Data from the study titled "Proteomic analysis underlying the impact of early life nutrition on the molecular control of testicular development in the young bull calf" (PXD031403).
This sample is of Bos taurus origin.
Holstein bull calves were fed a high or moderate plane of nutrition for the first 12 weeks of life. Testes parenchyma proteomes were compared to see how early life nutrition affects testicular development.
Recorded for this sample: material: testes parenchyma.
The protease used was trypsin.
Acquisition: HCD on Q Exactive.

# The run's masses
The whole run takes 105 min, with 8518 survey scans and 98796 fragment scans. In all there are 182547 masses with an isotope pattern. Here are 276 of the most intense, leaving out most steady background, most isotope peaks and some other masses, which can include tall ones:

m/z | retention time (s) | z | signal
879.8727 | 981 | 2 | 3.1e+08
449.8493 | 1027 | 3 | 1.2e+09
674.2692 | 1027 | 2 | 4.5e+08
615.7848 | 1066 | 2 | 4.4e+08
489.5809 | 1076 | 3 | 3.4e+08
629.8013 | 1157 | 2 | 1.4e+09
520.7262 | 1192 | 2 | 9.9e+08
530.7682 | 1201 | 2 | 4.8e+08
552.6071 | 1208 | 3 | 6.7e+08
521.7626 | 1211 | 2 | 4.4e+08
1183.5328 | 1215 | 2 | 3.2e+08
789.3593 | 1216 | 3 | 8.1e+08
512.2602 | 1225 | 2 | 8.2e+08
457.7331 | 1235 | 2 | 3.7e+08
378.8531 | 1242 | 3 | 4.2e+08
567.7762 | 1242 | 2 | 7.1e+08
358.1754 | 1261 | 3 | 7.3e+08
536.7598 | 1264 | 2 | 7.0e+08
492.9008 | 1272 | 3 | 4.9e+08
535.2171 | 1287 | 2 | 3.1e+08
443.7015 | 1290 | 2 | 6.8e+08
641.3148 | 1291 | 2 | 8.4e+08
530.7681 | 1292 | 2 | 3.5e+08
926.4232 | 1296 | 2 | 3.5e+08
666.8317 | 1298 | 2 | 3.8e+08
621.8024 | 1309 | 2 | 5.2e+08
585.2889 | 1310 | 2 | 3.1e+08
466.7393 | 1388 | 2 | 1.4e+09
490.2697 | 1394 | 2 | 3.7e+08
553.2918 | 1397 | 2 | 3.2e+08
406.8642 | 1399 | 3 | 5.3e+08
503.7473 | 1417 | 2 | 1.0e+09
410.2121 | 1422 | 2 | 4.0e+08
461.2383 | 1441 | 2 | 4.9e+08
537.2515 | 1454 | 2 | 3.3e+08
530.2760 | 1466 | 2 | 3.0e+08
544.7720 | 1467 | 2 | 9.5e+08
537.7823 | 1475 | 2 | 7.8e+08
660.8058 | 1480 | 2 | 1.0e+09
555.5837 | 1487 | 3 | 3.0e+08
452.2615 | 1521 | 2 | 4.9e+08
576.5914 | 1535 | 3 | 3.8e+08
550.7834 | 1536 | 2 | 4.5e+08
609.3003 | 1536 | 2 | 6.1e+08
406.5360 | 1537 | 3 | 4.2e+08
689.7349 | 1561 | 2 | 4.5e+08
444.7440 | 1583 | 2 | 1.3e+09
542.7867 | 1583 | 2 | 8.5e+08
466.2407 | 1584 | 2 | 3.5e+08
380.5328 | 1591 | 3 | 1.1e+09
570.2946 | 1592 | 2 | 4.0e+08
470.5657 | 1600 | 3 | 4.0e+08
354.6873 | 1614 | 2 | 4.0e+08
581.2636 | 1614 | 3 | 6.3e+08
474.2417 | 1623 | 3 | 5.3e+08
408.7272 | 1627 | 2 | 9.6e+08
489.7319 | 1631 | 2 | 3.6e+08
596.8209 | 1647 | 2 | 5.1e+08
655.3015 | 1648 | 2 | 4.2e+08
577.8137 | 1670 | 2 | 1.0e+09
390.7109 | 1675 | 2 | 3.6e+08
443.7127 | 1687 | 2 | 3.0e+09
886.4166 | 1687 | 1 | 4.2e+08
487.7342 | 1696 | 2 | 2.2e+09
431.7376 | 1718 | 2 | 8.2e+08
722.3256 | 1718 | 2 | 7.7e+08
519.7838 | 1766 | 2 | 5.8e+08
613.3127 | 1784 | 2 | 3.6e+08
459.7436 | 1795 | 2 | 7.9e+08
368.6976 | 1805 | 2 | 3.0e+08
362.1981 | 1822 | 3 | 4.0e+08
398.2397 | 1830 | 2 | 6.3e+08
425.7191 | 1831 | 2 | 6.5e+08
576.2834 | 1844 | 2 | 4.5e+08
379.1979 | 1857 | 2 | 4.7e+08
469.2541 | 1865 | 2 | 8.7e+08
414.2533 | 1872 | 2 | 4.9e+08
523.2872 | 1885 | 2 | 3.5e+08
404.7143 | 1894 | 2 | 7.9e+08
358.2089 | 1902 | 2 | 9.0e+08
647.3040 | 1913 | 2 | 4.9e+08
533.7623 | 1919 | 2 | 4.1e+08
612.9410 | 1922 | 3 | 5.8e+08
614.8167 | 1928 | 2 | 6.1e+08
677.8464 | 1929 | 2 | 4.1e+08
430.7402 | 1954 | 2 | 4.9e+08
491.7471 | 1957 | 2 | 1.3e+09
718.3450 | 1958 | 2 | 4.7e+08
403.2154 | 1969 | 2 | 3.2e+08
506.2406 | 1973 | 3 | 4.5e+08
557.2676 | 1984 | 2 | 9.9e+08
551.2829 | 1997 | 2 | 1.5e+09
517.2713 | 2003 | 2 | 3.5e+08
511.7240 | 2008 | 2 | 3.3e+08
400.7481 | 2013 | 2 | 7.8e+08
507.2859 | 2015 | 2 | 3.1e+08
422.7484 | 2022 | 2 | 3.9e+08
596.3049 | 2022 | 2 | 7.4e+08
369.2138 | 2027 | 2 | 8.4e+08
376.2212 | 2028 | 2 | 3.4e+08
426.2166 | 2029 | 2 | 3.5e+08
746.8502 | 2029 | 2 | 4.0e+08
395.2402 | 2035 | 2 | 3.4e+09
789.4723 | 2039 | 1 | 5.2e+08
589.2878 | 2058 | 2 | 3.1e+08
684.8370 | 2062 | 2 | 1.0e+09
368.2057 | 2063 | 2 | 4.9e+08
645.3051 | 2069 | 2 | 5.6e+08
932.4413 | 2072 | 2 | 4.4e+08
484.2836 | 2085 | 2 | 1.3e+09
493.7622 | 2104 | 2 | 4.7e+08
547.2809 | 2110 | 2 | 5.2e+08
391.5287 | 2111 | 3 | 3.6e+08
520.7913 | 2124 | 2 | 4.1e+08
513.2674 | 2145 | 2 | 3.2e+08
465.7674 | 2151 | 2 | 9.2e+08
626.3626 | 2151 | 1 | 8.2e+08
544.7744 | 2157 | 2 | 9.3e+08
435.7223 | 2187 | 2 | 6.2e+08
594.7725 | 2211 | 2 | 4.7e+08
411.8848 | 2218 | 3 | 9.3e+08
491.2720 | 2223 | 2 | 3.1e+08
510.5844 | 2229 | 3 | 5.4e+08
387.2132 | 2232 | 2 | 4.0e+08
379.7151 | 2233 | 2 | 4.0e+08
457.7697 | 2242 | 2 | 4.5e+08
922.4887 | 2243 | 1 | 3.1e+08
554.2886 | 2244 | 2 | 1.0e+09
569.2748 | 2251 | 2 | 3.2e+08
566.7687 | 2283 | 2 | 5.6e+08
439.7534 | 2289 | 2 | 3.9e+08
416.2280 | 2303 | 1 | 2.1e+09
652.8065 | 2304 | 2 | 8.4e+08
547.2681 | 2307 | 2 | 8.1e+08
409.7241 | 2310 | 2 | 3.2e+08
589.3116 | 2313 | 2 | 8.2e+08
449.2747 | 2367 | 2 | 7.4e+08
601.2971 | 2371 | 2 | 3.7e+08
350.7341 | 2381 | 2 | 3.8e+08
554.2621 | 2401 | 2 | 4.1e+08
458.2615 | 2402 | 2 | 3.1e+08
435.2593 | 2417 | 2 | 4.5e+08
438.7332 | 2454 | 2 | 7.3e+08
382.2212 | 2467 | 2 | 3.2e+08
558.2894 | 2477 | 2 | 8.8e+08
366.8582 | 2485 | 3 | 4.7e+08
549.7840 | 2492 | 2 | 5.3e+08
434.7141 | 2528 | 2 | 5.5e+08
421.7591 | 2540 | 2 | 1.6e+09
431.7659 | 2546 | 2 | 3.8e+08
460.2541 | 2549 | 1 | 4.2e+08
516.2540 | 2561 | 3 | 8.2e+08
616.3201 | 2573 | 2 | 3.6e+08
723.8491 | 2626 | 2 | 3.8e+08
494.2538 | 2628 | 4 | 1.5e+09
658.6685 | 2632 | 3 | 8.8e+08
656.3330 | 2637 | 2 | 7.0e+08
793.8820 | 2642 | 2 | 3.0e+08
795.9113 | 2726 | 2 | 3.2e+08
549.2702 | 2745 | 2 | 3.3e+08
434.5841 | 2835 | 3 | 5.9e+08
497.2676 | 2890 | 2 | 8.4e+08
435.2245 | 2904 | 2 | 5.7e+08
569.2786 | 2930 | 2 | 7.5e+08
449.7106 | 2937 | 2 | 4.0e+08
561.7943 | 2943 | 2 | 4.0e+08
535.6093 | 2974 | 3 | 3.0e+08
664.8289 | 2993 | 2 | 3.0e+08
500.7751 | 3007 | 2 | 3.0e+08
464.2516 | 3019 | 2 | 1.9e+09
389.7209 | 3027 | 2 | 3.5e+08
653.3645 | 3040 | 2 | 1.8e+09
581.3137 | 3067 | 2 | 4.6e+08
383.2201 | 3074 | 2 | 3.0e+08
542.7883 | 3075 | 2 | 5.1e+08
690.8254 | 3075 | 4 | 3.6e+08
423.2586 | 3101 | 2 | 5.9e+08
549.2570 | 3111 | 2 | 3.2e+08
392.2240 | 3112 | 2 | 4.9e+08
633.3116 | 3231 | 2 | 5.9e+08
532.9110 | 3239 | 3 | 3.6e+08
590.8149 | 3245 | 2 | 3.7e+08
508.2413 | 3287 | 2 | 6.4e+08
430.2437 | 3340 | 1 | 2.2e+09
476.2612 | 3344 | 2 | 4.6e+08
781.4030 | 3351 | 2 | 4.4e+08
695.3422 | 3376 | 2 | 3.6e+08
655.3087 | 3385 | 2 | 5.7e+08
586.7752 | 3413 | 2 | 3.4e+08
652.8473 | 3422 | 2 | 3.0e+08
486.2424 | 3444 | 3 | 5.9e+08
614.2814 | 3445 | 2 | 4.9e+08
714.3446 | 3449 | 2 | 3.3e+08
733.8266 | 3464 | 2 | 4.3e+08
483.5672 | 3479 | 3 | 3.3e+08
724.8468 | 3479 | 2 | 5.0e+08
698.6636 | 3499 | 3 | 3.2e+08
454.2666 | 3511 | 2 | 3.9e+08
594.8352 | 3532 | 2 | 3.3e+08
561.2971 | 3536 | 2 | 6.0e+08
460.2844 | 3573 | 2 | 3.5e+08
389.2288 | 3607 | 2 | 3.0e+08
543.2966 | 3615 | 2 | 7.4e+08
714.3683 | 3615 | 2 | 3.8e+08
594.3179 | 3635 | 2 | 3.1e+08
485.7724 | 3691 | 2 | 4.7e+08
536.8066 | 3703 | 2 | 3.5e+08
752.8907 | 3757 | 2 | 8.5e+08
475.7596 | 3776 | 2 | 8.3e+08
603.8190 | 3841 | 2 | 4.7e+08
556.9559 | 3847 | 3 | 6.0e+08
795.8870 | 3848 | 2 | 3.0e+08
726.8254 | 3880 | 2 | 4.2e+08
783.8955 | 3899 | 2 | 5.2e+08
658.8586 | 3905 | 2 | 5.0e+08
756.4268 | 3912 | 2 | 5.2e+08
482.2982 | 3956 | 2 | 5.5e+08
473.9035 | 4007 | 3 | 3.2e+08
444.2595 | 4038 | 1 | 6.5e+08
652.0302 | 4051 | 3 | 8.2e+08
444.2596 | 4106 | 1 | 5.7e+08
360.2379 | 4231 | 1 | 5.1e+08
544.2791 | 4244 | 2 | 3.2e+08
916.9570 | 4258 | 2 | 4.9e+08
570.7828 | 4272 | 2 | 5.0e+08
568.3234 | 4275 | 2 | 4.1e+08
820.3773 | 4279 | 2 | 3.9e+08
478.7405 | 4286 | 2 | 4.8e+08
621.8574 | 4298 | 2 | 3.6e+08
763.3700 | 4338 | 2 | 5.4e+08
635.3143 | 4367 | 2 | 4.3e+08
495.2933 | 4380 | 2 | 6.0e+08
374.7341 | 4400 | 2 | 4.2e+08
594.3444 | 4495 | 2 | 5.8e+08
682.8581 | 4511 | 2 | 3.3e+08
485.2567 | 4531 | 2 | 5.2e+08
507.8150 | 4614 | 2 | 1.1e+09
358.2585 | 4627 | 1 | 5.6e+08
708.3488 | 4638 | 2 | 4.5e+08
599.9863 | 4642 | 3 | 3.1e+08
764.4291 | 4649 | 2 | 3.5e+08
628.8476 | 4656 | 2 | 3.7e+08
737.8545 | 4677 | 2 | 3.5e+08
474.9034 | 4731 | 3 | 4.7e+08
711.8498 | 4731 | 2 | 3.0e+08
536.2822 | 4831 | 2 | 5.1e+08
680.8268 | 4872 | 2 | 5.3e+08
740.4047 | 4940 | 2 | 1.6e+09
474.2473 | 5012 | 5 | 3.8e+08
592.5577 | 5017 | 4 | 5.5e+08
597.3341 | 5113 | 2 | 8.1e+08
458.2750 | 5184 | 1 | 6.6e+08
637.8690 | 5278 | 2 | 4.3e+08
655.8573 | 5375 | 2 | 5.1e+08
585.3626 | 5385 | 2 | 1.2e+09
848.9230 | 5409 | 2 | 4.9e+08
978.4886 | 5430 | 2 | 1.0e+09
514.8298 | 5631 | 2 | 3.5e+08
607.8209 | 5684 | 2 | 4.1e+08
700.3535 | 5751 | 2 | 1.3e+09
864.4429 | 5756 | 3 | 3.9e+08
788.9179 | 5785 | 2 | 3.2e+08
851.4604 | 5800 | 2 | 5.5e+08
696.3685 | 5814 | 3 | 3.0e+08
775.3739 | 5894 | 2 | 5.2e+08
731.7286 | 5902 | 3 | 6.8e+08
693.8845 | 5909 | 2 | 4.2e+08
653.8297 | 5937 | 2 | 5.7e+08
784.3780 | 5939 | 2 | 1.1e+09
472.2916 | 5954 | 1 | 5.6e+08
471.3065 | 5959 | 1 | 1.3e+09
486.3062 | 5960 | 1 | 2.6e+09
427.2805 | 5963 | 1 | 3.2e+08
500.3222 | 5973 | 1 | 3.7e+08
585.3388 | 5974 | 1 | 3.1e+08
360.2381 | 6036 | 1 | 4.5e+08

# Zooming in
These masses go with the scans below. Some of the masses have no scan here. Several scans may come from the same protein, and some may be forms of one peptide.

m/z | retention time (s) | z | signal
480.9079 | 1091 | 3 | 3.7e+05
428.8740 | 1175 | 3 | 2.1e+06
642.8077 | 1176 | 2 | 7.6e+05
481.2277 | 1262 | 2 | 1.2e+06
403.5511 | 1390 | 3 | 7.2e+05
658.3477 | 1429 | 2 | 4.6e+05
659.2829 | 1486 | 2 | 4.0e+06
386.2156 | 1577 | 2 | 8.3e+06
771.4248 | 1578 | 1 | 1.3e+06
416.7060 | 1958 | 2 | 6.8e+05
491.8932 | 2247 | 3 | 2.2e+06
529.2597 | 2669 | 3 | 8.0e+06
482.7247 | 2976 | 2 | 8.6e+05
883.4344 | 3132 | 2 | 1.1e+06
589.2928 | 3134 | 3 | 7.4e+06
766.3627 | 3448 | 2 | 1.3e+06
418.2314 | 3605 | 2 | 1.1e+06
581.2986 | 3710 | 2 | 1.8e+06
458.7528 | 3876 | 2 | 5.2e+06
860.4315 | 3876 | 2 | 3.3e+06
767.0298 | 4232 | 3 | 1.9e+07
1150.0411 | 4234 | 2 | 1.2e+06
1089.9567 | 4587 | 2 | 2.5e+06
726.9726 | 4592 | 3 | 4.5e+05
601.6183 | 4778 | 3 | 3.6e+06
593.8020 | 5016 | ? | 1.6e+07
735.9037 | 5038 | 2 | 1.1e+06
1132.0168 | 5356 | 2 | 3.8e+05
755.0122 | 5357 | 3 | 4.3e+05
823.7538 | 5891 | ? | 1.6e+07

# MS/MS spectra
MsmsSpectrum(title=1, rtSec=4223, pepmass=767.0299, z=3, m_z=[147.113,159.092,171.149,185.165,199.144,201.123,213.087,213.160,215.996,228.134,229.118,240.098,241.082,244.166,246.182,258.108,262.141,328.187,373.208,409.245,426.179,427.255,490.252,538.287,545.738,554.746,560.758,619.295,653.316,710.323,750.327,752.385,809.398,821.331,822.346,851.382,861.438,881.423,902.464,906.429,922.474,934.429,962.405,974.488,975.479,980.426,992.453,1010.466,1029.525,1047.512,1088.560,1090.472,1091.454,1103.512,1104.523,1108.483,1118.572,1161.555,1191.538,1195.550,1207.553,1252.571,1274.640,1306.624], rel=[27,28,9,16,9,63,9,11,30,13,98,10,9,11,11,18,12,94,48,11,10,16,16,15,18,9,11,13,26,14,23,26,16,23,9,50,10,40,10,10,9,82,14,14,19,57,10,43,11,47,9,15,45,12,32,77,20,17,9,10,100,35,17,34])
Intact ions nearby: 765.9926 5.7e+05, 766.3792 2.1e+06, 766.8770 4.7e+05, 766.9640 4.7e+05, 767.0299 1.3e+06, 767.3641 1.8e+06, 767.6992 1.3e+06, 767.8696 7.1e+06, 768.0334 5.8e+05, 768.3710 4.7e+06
Explained peaks: {"147.113": "y1 +K", "246.182": "y2 +V", "409.245": "y3 +Y", "538.287": "y4 +E", "653.316": "y5 +D", "752.385": "y6 +V", "881.423": "y7 +E", "1010.466": "y8 +E", "1195.550": "y10 +GQ", "1252.571": "y11 +G", "975.479": "y17(2+)", "934.429": "b8", "1047.512": "b9 +L", "1161.555": "b11 +GG", "992.453": "y8-18", "560.758": "y9-18(2+)", "906.429": "a8", "228.134": "int LGG", "427.255": "int EALL"}
Rank 1: ADYDREALLGGQEEVDEYVK
Est. probability: 0.99
Could also be: none close
Source protein: Reticulocalbin-2 (RCN2, Q0VCQ9)

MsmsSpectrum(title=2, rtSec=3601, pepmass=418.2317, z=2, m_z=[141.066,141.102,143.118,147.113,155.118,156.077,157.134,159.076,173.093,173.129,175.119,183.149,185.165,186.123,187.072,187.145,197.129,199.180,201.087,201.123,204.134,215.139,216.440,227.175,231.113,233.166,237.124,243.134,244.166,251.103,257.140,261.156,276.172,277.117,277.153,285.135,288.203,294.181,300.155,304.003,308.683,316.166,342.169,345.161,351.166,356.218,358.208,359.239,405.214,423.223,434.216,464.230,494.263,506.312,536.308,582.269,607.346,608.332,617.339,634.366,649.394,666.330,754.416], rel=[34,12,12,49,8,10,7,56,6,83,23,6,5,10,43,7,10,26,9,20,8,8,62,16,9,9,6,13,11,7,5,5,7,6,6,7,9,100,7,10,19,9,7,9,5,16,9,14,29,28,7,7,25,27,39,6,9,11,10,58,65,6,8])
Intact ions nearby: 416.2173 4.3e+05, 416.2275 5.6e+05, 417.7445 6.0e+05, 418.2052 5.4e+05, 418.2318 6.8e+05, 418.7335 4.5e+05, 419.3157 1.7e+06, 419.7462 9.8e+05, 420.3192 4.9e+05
Explained peaks: {"147.113": "y1 +K", "294.181": "y2 +F", "423.223": "y3 +E", "536.308": "y4 +L", "649.394": "y5 +L", "187.072": "b2 +GE", "300.155": "b3 +L", "276.172": "y2-18", "277.153": "y2-17", "405.214": "y3-18", "159.076": "a2", "356.218": "int ELL"}
Rank 1: GELLEFK
Est. probability: 0.98
Could also be: none close
Source protein: Epithelial stromal interaction 1 (EPSTI1, A0AAA9TSQ8)

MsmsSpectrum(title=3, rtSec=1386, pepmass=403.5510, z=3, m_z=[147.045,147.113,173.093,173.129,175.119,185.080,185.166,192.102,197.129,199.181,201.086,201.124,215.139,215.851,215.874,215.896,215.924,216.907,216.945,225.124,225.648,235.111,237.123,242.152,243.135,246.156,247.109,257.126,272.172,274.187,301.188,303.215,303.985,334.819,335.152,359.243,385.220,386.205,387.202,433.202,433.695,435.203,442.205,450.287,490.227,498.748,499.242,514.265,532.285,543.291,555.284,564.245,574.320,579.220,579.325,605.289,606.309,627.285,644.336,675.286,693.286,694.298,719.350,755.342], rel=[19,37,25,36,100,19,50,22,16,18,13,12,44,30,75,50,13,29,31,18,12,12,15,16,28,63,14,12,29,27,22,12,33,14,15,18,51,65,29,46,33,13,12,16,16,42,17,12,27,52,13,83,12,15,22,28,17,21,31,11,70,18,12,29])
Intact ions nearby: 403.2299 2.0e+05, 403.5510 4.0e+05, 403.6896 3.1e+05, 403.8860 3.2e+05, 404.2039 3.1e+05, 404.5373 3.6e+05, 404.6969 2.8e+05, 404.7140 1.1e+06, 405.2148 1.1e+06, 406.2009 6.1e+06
Explained peaks: {"175.119": "y1 +R", "246.156": "y2 +A", "490.227": "y4 +ED", "627.285": "y5 +H", "755.342": "y6 +Q", "442.205": "y7(2+) +Q", "498.748": "y8(2+) +I", "555.284": "y9(2+) +L", "433.202": "y7-18(2+)", "433.695": "y7-17(2+)", "185.166": "a2"}
Rank 1: VLIQQHEDAR
Est. probability: 0.99
Could also be: none close
Source protein: Shroom family member 2 (SHROOM2, F1MCL7)

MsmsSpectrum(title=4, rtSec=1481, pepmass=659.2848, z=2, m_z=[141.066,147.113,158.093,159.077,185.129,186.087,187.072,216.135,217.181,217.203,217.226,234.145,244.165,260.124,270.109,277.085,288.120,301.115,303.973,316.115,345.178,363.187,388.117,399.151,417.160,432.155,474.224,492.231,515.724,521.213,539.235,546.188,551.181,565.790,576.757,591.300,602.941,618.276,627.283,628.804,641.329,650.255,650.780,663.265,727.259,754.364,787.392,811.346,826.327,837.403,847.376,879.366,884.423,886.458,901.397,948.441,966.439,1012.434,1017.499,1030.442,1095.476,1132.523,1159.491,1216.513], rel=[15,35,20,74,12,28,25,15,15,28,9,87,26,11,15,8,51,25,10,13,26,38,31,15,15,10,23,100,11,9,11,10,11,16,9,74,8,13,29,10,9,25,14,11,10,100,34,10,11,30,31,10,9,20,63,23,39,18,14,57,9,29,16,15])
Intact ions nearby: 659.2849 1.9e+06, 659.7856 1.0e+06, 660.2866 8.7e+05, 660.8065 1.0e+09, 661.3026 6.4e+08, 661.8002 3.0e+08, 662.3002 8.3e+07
Explained peaks: {"147.113": "y1 +K", "234.145": "y2 +S", "363.187": "y3 +E", "492.231": "y4 +E", "591.300": "y5 +V", "754.364": "y6 +Y", "901.397": "y7 +M[+15.9949]", "1030.442": "y8 +E", "515.724": "y8(2+)", "1159.491": "y9 +E", "1216.513": "y10 +G", "159.077": "b2 +TG", "288.120": "b3 +E", "417.160": "b4 +E", "727.259": "b6 +M[+15.9949]Y", "826.327": "b7 +V", "216.135": "y2-18", "345.178": "y3-18", "474.224": "y4-18", "837.403": "y7-64", "966.439": "y8-64", "1012.434": "y8-18", "141.066": "b2-18", "270.109": "b3-18", "399.151": "b4-18", "546.188": "b5-18", "663.265": "b6-64", "260.124": "a3", "627.283": "prec-64(2+)", "187.072": "int GE", "277.085": "int EM[+15.9949]", "316.115": "int GEE"}
Rank 1: TGEEM[+15.9949]YVEESK
Est. probability: 0.90
Could also be: none close
Source protein: Mitochondrial proton/calcium exchanger protein (LETM1, Q0VCA3)
Further peaks fit a co-eluting peptide: NADMVQSQEAPK, 2+, precursor 659.31. Ions: b2 186.087, y2 244.165, b3 301.115, b4 432.155, y7 787.392, y8 886.458, y9 1017.499

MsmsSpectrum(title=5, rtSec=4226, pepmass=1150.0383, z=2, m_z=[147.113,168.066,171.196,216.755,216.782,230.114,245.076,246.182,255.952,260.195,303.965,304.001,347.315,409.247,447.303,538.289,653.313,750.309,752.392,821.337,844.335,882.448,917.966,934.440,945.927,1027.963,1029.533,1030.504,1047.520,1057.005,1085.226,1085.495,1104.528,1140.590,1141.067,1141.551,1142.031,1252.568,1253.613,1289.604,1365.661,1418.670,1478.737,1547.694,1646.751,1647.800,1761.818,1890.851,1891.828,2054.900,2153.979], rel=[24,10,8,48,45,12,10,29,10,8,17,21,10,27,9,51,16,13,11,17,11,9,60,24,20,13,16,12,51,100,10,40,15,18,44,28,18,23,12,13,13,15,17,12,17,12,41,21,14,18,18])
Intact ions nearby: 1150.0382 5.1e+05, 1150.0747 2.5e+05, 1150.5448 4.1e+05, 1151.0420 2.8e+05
Same neutral mass as scan 1, in a different charge state and at about the same time. Shared peaks include scan 1's b9, y1, y2, y3, y4, y5, y6 and y11.
Explained peaks: {"147.113": "y1 +K", "246.182": "y2 +V", "409.247": "y3 +Y", "538.289": "y4 +E", "653.313": "y5 +D", "752.392": "y6 +V", "1252.568": "y11", "1365.661": "y12 +L", "1478.737": "y13 +L", "917.966": "y16(2+) +REA", "1057.005": "y18(2+) +YD", "750.309": "b6", "821.337": "b7 +A", "934.440": "b8 +L", "1047.520": "b9 +L", "1104.528": "b10 +G", "1289.604": "b12 +GQ", "1418.670": "b13 +E", "1547.694": "b14 +E", "1646.751": "b15 +V", "1761.818": "b16 +D", "1890.851": "b17 +E", "945.927": "b17(2+)", "1030.504": "b9-17", "245.076": "int DE"}
Rank 1: ADYDREALLGGQEEVDEYVK
Est. probability: 0.99
Could also be: none close
Source protein: Reticulocalbin-2 (RCN2, Q0VCQ9)

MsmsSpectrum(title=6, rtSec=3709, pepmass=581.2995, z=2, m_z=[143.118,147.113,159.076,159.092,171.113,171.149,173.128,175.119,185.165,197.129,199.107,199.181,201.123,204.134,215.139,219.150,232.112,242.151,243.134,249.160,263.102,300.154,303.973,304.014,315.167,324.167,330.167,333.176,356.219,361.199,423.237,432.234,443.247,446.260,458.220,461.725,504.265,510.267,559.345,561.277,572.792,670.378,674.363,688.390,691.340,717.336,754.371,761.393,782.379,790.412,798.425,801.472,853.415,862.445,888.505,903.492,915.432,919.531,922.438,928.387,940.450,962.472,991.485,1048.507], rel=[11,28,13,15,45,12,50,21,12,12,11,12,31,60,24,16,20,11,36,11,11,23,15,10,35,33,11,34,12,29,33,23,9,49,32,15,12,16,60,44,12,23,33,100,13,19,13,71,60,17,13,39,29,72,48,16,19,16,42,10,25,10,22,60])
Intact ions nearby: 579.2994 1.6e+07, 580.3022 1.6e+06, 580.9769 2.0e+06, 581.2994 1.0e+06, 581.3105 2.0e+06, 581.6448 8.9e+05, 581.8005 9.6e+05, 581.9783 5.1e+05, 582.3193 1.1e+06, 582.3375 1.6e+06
Explained peaks: {"175.119": "y1 +R", "361.199": "y2 +W", "432.234": "y3 +A", "561.277": "y4 +E", "674.363": "y5 +L", "761.393": "y6 +S", "862.445": "y7 +T", "991.485": "y8 +E", "1048.507": "y9 +G", "171.113": "b2 +LG", "300.154": "b3 +E", "143.118": "a2", "572.792": "prec-17(2+)", "330.167": "int SLE", "159.092": "W immonium"}
Rank 1: LGETSLEAWR
Est. probability: 0.99
Could also be: none close
Source protein: TRPM8 channel-associated factor 2 (TCAF2, A6QLU7)
Further peaks fit a co-eluting peptide: VSHVSTGGGASLELLEGK, 3+, precursor 580.98. Ions: y1 147.113, y2 204.134, b3 324.167, y3 333.176, b4 423.237, y4 446.260, b5 510.267, y5 559.345, y6 688.390, b9 782.379, y7 801.472, b10 853.415, y8 888.505, b11 940.450

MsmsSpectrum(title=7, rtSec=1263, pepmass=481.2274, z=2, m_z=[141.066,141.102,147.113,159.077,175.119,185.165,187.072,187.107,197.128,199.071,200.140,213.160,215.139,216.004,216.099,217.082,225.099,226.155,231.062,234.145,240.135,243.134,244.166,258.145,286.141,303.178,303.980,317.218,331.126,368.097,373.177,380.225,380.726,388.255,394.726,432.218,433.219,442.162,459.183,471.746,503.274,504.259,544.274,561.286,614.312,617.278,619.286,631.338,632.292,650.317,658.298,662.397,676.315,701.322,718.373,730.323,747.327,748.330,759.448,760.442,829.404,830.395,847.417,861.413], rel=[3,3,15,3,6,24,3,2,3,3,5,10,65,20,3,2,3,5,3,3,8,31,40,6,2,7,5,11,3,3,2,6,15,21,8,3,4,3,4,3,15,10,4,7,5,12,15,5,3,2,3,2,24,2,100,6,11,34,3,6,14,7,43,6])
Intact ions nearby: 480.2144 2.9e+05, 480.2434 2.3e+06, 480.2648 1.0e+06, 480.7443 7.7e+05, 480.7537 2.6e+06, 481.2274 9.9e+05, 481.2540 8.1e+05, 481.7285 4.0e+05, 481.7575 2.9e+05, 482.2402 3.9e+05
Explained peaks: {"147.113": "y1 +K", "244.166": "y2 +P", "561.286": "y5 +TTD", "676.315": "y6 +D", "286.141": "b3 +DGI", "226.155": "y2-18", "658.298": "y6-18", "258.145": "a3"}
Rank 1: DGIDTTDPK
Est. probability: 0.95
Could also be: none close
Source protein: KIAA0408 (KIAA0408, A0A3Q1MKL0)

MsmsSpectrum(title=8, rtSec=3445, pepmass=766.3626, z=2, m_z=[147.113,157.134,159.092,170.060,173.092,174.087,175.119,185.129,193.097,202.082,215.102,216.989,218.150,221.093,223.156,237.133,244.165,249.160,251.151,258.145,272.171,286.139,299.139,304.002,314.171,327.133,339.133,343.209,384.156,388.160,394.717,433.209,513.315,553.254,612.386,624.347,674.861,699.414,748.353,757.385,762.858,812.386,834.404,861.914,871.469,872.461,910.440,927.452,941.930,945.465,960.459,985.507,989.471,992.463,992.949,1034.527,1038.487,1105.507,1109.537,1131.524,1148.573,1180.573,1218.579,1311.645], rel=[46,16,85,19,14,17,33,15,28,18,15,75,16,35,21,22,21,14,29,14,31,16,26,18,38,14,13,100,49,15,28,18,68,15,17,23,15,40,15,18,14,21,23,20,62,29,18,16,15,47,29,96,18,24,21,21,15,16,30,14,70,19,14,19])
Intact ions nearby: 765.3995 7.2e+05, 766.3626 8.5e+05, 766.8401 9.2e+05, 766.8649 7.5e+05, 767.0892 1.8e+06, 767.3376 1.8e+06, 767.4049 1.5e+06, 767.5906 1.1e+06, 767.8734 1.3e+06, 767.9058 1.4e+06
Explained peaks: {"175.119": "y1 +R", "343.209": "y3 +PA", "513.315": "y5 +GL", "612.386": "y6 +V", "699.414": "y7 +S", "871.469": "y9 +GD", "985.507": "y10 +N", "1148.573": "y11 +Y", "1311.645": "y12 +Y", "221.093": "b2 +GY", "384.156": "b3 +Y", "193.097": "a2"}
Rank 1: GYYYNGDSVGLPAR
Est. probability: 0.99
Could also be: none close
Source protein: Ubiquitin-like modifier-activating enzyme ATG7 (ATG7, A0AAA9T663)

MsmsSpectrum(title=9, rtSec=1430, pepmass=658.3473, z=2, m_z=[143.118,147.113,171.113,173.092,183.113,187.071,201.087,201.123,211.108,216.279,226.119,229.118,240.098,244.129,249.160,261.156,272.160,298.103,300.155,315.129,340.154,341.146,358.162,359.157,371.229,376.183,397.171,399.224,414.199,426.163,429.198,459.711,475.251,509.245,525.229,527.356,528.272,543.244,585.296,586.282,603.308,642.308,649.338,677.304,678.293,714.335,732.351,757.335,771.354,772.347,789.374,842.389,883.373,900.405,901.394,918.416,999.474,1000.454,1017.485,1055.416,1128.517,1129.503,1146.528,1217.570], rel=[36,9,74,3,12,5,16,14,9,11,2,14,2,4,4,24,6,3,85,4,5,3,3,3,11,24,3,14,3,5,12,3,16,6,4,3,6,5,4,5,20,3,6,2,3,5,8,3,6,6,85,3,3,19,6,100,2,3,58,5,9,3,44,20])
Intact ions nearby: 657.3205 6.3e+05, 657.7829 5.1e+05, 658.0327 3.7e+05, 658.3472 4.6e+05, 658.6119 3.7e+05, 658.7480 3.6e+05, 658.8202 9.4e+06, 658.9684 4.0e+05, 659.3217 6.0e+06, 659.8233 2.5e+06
Explained peaks: {"147.113": "y1 +K", "527.356": "y5", "201.123": "y2-17", "240.098": "b2-18", "649.338": "prec-18(2+)"}
Rank 1: QEQTSSQPVIAK
Est. probability: 0.50
Could also be: none close
Source protein: Mitogen-activated protein kinase kinase kinase 4 (MAP3K4, A0AAA9SKK8), if the peptide is right
Further peaks fit a co-eluting peptide: VAEVEGEQVDNK, 2+, precursor 658.82. Ions: b2 171.113, y2 261.156, b3 300.155, y3 376.183, b4 399.224, y4 475.251, y5 603.308, b7 714.335, y6 732.351, y7 789.374, b8 842.389, y8 918.416, y9 1017.485, y10 1146.528, y11 1217.570

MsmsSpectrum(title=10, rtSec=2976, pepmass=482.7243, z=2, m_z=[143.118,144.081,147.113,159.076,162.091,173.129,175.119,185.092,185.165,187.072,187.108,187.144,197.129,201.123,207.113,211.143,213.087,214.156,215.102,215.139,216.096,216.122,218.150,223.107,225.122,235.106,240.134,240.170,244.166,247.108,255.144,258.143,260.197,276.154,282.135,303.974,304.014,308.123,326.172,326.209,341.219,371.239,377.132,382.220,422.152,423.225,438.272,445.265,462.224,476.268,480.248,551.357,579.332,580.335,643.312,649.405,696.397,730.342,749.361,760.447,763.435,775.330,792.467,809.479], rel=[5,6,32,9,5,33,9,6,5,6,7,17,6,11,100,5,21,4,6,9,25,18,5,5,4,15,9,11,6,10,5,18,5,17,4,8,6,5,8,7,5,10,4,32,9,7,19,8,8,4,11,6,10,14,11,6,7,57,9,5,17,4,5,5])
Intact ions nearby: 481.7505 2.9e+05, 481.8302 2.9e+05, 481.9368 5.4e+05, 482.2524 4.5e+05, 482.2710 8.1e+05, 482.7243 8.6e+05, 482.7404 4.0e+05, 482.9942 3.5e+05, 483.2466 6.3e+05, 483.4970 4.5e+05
Explained peaks: {"147.113": "y1 +K", "276.154": "y2 +E", "423.225": "y3 +F", "480.248": "y4 +G", "643.312": "y5 +Y", "730.342": "y6 +S", "235.106": "b2 +SF", "258.143": "y2-18", "207.113": "a2", "308.123": "int SYG"}
Rank 1: SFSYGFEK
Est. probability: 0.98
Could also be: none close
Source protein: KIAA0408 (KIAA0408, A0A3Q1MKL0)
Further peaks fit a co-eluting peptide: SLPDLPPPK, 2+, precursor 482.28. Ions: b2 201.123, y2 244.166, y3 341.219, y4 438.272, y5 551.357, y7 763.435

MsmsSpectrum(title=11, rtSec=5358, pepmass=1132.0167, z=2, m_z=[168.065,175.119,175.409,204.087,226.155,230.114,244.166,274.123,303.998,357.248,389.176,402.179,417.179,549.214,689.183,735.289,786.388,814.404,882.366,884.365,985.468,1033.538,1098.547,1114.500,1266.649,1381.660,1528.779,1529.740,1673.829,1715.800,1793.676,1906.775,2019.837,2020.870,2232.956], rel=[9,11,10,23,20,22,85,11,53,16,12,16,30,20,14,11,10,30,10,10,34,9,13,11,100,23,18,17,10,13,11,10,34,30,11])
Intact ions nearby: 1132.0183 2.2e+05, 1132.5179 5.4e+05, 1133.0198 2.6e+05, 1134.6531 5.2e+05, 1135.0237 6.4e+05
Explained peaks: {"175.119": "y1 +R", "814.404": "y7", "985.468": "y9 +GN", "1098.547": "y10 +L", "1266.649": "y12 +PA", "1381.660": "y13 +D", "274.123": "b2 +C[+57.0215]I", "402.179": "b3 +Q", "549.214": "b4 +M[+15.9949]", "735.289": "b5 +W", "882.366": "b6 +F"}
Rank 1: C[+57.0215]IQM[+15.9949]WFDPALGNPNEEVAR
Est. probability: 0.99
Could also be: none close
Source protein: Folate receptor 2 (Fetal) (FOLR2, Q0VCN9)

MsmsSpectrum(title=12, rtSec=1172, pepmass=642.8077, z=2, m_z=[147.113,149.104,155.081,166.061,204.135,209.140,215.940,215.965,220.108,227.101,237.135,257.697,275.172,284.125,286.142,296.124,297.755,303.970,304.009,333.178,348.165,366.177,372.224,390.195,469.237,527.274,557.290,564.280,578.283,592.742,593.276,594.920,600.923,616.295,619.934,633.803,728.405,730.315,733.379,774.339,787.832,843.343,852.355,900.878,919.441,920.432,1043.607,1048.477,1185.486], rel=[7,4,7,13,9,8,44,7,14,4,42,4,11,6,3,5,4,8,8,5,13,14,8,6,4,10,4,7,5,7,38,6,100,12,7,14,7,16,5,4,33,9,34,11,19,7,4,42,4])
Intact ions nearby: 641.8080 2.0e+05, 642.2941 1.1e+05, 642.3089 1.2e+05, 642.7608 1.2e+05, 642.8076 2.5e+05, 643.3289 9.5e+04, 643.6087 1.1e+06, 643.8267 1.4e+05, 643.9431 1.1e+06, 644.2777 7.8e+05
Explained peaks: {"147.113": "y1 +K", "275.172": "y3 +GA", "390.195": "y4 +D", "733.379": "y7 +TIE", "919.441": "y9 +GE", "1048.477": "y10 +E", "593.276": "y11(2+) +H", "237.135": "b2 +VH", "366.177": "b3 +E", "348.165": "b3-18", "209.140": "a2", "633.803": "prec-18(2+)"}
Rank 1: VHEGETIEDGAK
Est. probability: 0.99
Could also be: none close
Source protein: Oxidized purine nucleoside triphosphate hydrolase (NUDT1, A0AAA9TBL4)

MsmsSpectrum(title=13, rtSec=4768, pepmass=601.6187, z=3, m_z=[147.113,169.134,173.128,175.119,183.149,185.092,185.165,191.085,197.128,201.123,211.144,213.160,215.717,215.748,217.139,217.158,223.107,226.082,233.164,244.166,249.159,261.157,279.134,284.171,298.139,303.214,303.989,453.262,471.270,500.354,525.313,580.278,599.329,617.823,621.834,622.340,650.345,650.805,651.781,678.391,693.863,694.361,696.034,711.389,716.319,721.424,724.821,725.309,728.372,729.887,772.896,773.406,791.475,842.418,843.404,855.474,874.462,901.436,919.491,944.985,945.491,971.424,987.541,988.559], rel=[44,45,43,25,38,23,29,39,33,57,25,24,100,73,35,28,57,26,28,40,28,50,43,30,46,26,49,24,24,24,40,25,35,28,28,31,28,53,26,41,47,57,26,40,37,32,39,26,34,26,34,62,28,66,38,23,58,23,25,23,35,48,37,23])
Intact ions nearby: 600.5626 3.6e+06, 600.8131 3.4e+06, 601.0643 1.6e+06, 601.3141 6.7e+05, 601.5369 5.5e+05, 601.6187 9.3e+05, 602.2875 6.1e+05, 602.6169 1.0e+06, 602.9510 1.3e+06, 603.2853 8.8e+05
Explained peaks: {"147.113": "y1 +K", "303.214": "y2 +R", "678.391": "y5 +DLF", "791.475": "y6 +L", "617.823": "y10(2+)", "191.085": "a2"}
Rank 1: M[+15.9949]ASDFAENELDLFRK isolated at M+1
Est. probability: 0.55
Could also be: none close
Source protein: Non-structural maintenance of chromosomes element 1 homolog (NSMCE1, Q3T0X7), if the peptide is right

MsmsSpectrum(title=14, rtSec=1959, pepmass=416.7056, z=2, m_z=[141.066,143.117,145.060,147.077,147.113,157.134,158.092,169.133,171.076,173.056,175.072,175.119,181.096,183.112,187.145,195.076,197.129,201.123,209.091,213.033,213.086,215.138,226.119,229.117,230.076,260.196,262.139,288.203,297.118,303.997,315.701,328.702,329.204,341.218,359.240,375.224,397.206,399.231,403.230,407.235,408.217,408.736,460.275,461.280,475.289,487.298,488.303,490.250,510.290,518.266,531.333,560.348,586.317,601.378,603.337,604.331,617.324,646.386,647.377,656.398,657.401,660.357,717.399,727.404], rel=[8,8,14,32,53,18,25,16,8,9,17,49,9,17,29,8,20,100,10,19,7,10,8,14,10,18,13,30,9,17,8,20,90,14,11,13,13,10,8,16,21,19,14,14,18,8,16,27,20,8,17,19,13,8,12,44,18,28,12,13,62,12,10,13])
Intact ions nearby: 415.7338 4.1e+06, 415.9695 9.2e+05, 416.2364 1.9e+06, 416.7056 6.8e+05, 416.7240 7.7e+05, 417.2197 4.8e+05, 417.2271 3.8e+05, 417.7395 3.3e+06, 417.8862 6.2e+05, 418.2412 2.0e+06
Explained peaks: {"147.113": "y1 +K", "262.139": "y2 +D", "375.224": "y3 +L", "490.250": "y4 +D", "603.337": "y5 +L", "660.357": "y6 +G", "173.056": "b2 +DG", "230.076": "b3 +G", "145.060": "a2"}
Rank 1: DGGLDLDK
Est. probability: 0.90
Could also be: none close
Source protein: Rho guanine nucleotide exchange factor 17 (ARHGEF17, E1BP14)

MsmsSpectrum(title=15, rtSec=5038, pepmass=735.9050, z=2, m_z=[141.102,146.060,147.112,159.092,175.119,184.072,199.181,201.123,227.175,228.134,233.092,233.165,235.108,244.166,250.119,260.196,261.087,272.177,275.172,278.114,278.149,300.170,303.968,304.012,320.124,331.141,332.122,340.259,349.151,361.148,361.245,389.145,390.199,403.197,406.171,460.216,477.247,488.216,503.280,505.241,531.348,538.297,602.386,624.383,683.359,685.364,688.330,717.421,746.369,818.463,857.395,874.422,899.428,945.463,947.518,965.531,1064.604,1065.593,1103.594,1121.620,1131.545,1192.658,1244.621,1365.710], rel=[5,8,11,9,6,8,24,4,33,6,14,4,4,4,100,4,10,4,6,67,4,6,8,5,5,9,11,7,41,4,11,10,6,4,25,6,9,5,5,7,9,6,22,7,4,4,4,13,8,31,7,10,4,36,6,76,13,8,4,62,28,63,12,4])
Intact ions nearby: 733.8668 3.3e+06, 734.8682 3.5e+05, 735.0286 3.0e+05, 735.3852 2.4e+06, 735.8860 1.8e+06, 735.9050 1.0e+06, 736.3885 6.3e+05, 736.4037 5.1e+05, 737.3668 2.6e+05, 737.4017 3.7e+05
Explained peaks: {"147.112": "y1 +K", "275.172": "y2 +Q", "390.199": "y3 +D", "503.280": "y4 +L", "746.369": "y6 +NE", "874.422": "y7 +Q", "945.463": "y8 +A", "1131.545": "y9 +W", "1244.621": "y10 +L", "227.175": "b2 +LL", "340.259": "b3 +L", "857.395": "y7-17", "199.181": "a2", "159.092": "W immonium"}
Rank 1: LLLWAQNELDQK
Est. probability: 0.99
Could also be: none close
Source protein: Glucose-induced degradation protein 8 homolog (GID8, Q32L52)
Further peaks fit a co-eluting peptide: NYAGVFTDAGLTLK, 2+, precursor 735.39. Ions: y2 260.196, b2 278.114, b3 349.151, y3 361.245, b4 406.171, b5 505.241, y5 531.348, y6 602.386, y8 818.463, y9 965.531, y10 1064.604, y11 1121.620, y12 1192.658

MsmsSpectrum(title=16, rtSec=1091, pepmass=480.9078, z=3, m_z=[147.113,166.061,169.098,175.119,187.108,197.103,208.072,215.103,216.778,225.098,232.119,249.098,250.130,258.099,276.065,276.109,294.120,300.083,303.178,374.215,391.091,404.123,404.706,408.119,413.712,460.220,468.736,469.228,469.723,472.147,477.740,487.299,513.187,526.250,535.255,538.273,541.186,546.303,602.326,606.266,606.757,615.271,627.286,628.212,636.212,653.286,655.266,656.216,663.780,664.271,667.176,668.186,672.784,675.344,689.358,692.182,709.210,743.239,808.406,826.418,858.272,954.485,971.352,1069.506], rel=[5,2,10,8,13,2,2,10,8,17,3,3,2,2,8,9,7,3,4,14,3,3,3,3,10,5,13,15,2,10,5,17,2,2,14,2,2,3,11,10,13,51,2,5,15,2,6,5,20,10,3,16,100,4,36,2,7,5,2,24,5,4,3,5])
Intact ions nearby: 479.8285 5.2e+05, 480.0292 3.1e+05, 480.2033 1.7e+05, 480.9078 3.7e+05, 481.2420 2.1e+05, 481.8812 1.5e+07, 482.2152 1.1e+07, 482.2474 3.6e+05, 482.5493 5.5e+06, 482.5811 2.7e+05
Explained peaks: {"175.119": "y1 +R", "546.303": "y5", "675.344": "y6 +E", "538.273": "y10(2+)", "653.286": "b6"}
Rank 1: VHEGETIEDGAKR
Est. probability: 0.90
Could also be: none close
Source protein: Oxidized purine nucleoside triphosphate hydrolase (NUDT1, A0AAA9TBL4)
Further peaks fit a co-eluting peptide: VDC[+57.0215]DQHSDIAQR, 3+, precursor 481.88. Ions: b2 215.103, y2 303.178, y3 374.215, y4 487.299, y5 602.326, y6 689.358, y7 826.418, y9 1069.506

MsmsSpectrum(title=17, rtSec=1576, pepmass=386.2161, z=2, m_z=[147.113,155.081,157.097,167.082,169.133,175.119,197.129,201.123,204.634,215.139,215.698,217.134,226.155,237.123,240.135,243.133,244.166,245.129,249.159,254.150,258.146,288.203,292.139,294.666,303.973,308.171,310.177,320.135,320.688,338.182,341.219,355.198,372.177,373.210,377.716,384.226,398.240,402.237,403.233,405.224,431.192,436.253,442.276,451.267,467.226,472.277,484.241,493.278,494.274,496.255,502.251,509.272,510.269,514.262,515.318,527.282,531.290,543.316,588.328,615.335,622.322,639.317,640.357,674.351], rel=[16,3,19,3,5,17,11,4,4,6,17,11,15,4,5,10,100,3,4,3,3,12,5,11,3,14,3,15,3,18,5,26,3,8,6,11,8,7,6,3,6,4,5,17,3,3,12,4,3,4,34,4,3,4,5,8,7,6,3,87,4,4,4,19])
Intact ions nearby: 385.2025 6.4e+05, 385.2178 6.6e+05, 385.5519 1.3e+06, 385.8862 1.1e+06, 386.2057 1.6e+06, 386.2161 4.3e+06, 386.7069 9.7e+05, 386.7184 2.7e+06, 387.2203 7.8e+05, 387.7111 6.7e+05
Explained peaks: {"147.113": "y1 +K", "244.166": "y2 +P", "373.210": "y3 +E", "502.251": "y4 +E", "615.335": "y5 +I", "308.171": "y5(2+)", "157.097": "b2 +GV", "226.155": "y2-18", "355.198": "y3-18", "484.241": "y4-18", "215.139": "int IE-28", "243.133": "int IE", "372.177": "int IEE"}
Rank 1: GVIEEPK
Est. probability: 0.99
Could also be: none close
Source protein: Glucose-induced degradation protein 8 homolog (GID8, Q32L52)

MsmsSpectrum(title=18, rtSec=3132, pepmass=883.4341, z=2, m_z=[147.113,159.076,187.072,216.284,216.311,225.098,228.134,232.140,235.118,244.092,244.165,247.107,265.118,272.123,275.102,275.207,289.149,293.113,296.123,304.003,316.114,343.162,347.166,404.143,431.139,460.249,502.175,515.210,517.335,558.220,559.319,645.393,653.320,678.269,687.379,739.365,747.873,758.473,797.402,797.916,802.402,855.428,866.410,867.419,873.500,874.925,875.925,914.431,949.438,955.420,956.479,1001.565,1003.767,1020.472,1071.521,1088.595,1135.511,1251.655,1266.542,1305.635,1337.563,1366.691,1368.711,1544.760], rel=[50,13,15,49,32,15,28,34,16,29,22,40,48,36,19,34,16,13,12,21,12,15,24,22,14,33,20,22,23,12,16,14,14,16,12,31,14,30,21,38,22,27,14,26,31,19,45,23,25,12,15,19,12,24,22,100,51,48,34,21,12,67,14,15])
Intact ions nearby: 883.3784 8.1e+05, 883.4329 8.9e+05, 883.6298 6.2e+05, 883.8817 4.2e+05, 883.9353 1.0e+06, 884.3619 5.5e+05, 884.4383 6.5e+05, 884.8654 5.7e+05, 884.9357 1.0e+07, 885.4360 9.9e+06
Explained peaks: {"147.113": "y1 +K", "275.207": "y2 +K", "517.335": "y4 +EI", "645.393": "y5 +Q", "758.473": "y6 +L", "873.500": "y7 +D", "1001.565": "y8 +Q", "1088.595": "y9 +S", "1251.655": "y10 +Y", "1366.691": "y11 +D", "747.873": "y12(2+) +Q", "797.402": "y13(2+) +V", "272.123": "b3 +GDV", "515.210": "b5 +QD", "678.269": "b6 +Y", "739.365": "y12-17(2+)", "874.925": "prec-17(2+)", "343.162": "int DVQ"}
Rank 1: GDVQDYSQDLQEIKK
Est. probability: 0.99
Could also be: none close
Source protein: Mitochondrial proton/calcium exchanger protein (LETM1, Q0VCA3)
Further peaks fit a co-eluting peptide: DAEDAMDAM[+15.9949]DGAVLDGR, 2+, precursor 884.36. Ions: b2 187.072, y2 232.140, b3 316.114, y3 347.166, b4 431.139, y4 460.249, b5 502.175, y5 559.319, y7 687.379, y8 802.402, y9 949.438, y10 1020.472, y12 1266.542

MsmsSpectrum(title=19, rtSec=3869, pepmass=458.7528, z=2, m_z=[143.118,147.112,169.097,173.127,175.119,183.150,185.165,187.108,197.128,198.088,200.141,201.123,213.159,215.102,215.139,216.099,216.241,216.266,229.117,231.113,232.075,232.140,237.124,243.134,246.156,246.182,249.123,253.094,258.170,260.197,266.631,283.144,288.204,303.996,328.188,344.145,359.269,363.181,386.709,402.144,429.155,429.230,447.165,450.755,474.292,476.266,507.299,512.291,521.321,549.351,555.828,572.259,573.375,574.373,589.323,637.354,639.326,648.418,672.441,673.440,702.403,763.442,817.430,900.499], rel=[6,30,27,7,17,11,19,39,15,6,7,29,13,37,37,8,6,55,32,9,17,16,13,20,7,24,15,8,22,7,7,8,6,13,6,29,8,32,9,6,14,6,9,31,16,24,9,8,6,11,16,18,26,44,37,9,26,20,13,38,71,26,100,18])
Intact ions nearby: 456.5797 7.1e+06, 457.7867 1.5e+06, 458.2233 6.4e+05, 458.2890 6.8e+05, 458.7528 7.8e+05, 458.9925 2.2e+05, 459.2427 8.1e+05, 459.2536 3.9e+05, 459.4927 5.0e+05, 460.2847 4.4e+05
Explained peaks: {"147.112": "y1 +K", "246.182": "y2 +V", "359.269": "y3 +L", "474.292": "y4 +D", "589.323": "y5 +D", "702.403": "y6 +I", "817.430": "y7 +D", "215.102": "b2 +VD", "328.188": "b3 +I", "187.108": "a2", "344.145": "int DID"}
Rank 1: VDIDDLVK
Est. probability: 0.99
Could also be: none close
Source protein: Mitochondrial proton/calcium exchanger protein (LETM1, Q0VCA3)

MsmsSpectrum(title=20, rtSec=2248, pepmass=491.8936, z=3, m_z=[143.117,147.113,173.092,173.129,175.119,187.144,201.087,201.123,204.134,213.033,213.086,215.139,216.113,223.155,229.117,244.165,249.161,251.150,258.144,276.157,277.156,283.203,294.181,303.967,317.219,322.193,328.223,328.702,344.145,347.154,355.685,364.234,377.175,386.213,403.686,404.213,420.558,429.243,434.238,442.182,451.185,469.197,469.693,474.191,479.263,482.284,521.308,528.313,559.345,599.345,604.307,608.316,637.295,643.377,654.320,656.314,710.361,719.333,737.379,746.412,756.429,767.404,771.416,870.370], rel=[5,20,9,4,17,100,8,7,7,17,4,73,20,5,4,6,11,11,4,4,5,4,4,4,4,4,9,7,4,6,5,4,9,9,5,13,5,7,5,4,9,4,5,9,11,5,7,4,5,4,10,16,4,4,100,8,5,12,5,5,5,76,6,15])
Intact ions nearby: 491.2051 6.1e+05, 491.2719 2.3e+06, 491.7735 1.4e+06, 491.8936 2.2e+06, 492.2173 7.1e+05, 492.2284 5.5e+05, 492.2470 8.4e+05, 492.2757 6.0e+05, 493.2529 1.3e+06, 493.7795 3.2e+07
Explained peaks: {"175.119": "y1 +R", "377.175": "y3 +SD", "604.307": "y5 +LN", "719.333": "y6 +D", "251.150": "b2 +HL", "364.234": "b3 +I", "479.263": "b4 +D", "870.370": "b7 +EM[+15.9949]D", "474.191": "y4-17", "223.155": "a2"}
Rank 1: HLIDEM[+15.9949]DLNSDR
Est. probability: 0.99
Could also be: none close
Source protein: Reticulocalbin-2 (RCN2, Q0VCQ9)
Further peaks fit a co-eluting peptide: TLIYGATSR, 2+, precursor 491.27. Ions: b2 215.139, b3 328.223, y4 434.238, y6 654.320, y7 767.404

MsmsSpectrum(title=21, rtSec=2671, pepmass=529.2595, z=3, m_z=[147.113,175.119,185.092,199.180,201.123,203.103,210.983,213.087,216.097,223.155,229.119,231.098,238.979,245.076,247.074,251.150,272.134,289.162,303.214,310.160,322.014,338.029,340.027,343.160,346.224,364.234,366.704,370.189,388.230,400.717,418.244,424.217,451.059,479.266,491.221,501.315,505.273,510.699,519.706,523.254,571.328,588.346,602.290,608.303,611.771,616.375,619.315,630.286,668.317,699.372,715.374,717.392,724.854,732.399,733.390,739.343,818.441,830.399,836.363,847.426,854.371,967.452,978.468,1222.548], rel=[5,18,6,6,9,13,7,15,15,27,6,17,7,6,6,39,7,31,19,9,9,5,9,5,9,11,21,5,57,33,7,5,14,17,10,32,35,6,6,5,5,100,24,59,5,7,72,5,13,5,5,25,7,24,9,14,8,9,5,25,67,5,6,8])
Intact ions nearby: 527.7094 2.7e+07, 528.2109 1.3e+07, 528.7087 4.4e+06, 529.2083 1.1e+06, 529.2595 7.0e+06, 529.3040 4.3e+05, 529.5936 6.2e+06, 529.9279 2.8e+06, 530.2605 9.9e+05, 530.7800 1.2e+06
Relative to scan 20, the neutral mass is about 112.10 Da heavier. Shared peaks include scan 20's b2, b3 and b4.
Explained peaks: {"147.113": "y1 +K", "303.214": "y2 +R", "418.244": "y3 +D", "505.273": "y4 +S", "619.315": "y5 +N", "310.160": "y5(2+)", "732.399": "y6 +L", "366.704": "y6(2+)", "847.426": "y7 +D", "424.217": "y7(2+)", "978.468": "y8 +M", "611.771": "y10(2+) +DE", "668.317": "y11(2+) +I", "724.854": "y12(2+) +L", "251.150": "b2 +HL", "364.234": "b3 +I", "479.266": "b4 +D", "608.303": "b5 +E", "739.343": "b6 +M", "854.371": "b7 +D", "967.452": "b8 +L", "602.290": "y5-17", "715.374": "y6-17", "830.399": "y7-17", "346.224": "b3-18", "836.363": "b7-18", "223.155": "a2", "523.254": "prec-18(3+)", "201.123": "int ID-28", "229.119": "int ID", "245.076": "int DE", "247.074": "int MD", "272.134": "int DR", "343.160": "int DLN"}
Rank 1: HLIDEMDLNSDRK
Est. probability: 0.99
Could also be: none close
Source protein: Reticulocalbin-2 (RCN2, Q0VCQ9)

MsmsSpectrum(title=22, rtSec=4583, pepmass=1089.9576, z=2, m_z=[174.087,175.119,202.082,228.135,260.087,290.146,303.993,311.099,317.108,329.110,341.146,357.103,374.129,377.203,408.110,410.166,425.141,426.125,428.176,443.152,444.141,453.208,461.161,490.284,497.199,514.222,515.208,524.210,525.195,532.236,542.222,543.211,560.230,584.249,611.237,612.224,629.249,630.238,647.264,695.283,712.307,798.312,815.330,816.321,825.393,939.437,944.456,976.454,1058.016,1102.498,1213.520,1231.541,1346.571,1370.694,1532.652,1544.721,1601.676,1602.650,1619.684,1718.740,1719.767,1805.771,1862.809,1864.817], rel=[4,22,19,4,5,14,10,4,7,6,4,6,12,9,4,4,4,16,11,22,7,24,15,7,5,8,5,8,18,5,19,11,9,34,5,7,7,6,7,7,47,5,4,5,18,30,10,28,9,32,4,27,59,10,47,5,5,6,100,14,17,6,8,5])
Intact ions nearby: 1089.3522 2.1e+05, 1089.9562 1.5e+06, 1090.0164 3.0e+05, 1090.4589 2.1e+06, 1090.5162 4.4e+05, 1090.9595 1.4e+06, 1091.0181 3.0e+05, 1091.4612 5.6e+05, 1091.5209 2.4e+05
Explained peaks: {"175.119": "y1 +R", "290.146": "y2 +D", "453.208": "y3 +Y", "584.249": "y4 +M", "712.307": "y5 +Q", "825.393": "y6 +I", "939.437": "y7 +N", "1102.498": "y8 +Y", "1231.541": "y9 +E", "1346.571": "y10 +D", "1532.652": "y11 +W", "1619.684": "y12 +S", "1718.740": "y13 +V", "1805.771": "y14 +S", "1862.809": "y15 +G", "202.082": "b2 +NS", "317.108": "b3 +D", "374.129": "b4 +G", "461.161": "b5 +S", "560.230": "b6 +V", "647.264": "b7 +S", "695.283": "y5-17", "1213.520": "y9-18", "1601.676": "y12-18", "1602.650": "y12-17", "357.103": "b4-17", "443.152": "b5-18", "444.141": "b5-17", "542.222": "b6-18", "543.211": "b6-17", "629.249": "b7-18", "630.238": "b7-17", "815.330": "b8-18", "816.321": "b8-17", "174.087": "a2", "532.236": "a6", "228.135": "int NI", "260.087": "int SDG"}
Rank 1: NSDGSVSWDEYNIQMYDR
Est. probability: 0.99
Could also be: none close
Source protein: Reticulocalbin-2 (RCN2, Q0VCQ9)

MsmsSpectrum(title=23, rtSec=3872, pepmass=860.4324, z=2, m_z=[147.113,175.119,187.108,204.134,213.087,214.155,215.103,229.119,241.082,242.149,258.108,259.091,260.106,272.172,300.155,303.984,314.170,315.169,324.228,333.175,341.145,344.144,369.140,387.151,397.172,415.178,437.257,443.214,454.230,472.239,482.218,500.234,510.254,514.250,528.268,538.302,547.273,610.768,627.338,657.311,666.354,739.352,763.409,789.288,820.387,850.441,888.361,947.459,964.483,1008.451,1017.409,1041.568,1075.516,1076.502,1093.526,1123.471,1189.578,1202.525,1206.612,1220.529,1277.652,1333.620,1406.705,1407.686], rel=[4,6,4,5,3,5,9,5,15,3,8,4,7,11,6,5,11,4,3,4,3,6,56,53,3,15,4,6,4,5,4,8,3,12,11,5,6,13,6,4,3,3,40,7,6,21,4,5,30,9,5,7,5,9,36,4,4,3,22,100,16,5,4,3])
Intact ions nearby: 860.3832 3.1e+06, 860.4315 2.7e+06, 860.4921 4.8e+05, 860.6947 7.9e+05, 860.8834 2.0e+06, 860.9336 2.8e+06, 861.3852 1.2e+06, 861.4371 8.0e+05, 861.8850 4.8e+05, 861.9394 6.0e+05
Explained peaks: {"175.119": "y1 +R", "538.302": "y4 +TYV", "666.354": "y6 +GA", "763.409": "y7 +P", "850.441": "y8 +S", "964.483": "y9 +N", "1093.526": "y10 +E", "547.273": "y10(2+)", "1206.612": "y11 +L", "1277.652": "y12 +A", "1406.705": "y13 +E", "215.103": "b2 +VD", "314.170": "b3 +V", "443.214": "b4 +E", "514.250": "b5 +A", "627.338": "b6 +L", "947.459": "y9-17", "1075.516": "y10-18", "1076.502": "y10-17", "1189.578": "y11-17", "187.108": "a2", "300.155": "int VEA", "344.144": "int DVE"}
Rank 1: VDVEALENSPGATYVR
Est. probability: 0.99
Could also be: none close
Source protein: Signal recognition particle subunit SRP72 (SRP72, E1BB38)

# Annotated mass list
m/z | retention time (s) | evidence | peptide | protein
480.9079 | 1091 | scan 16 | VHEGETIEDGAKR | NUDT1
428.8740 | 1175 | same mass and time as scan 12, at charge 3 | VHEGETIEDGAK | NUDT1
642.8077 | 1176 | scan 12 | VHEGETIEDGAK | NUDT1
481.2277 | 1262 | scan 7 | DGIDTTDPK | KIAA0408 (A0A3Q1MKL0)
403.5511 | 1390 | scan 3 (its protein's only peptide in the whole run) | VLIQQHEDAR | SHROOM2 (rests on one peptide)
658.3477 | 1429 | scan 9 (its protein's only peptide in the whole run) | QEQTSSQPVIAK (uncertain) | MAP3K4, if the peptide is right (rests on one peptide)
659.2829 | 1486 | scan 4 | TGEEM[+15.9949]YVEESK | LETM1
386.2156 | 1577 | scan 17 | GVIEEPK | GID8
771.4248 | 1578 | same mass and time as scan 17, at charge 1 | GVIEEPK | GID8
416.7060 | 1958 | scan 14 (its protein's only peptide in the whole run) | DGGLDLDK | ARHGEF17 (rests on one peptide)
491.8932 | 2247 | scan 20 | HLIDEM[+15.9949]DLNSDR | RCN2
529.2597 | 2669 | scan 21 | HLIDEMDLNSDRK | RCN2
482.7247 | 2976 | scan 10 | SFSYGFEK | KIAA0408 (A0A3Q1MKL0)
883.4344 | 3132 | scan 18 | GDVQDYSQDLQEIKK | LETM1
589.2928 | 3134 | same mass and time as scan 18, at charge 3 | GDVQDYSQDLQEIKK | LETM1
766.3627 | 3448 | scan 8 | GYYYNGDSVGLPAR | ATG7
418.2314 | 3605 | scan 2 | GELLEFK | EPSTI1
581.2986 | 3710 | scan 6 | LGETSLEAWR | TCAF2
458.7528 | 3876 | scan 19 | VDIDDLVK | LETM1
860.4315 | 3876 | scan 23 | VDVEALENSPGATYVR | SRP72
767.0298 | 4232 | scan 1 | ADYDREALLGGQEEVDEYVK | RCN2
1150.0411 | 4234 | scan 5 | ADYDREALLGGQEEVDEYVK | RCN2
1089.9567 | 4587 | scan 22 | NSDGSVSWDEYNIQMYDR | RCN2
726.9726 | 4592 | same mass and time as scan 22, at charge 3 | NSDGSVSWDEYNIQMYDR | RCN2
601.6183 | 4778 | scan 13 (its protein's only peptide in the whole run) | M[+15.9949]ASDFAENELDLFRK isolated at M+1 (uncertain) | NSMCE1, if the peptide is right (rests on one peptide)
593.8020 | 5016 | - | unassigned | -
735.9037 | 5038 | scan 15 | LLLWAQNELDQK | GID8
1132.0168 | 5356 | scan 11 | C[+57.0215]IQM[+15.9949]WFDPALGNPNEEVAR | FOLR2
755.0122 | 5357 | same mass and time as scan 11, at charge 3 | C[+57.0215]IQM[+15.9949]WFDPALGNPNEEVAR | FOLR2
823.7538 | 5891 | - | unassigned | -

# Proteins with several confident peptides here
- Scans 1, 5, 20, 21 and 22: 4 peptides of Reticulocalbin-2 (RCN2, Q0VCQ9). These scans cover residues 37-56, 112-129 and 270-282 of its 317 residues.
- Scans 4, 18 and 19: 3 peptides of Mitochondrial proton/calcium exchanger protein (LETM1, Q0VCA3). These scans cover residues 566-580, 585-595 and 676-683 of its 732 residues.
- Scans 7 and 10: 2 peptides of KIAA0408 (KIAA0408, A0A3Q1MKL0). These scans cover residues 251-259 and 423-430 of its 693 residues.
- Scans 12 and 16: 2 peptides of Oxidized purine nucleoside triphosphate hydrolase (NUDT1, A0AAA9TBL4). These scans cover residues 39-51 of its 175 residues.
- Scans 15 and 17: 2 peptides of Glucose-induced degradation protein 8 homolog (GID8, Q32L52). These scans cover residues 198-209 and 222-228 of its 228 residues.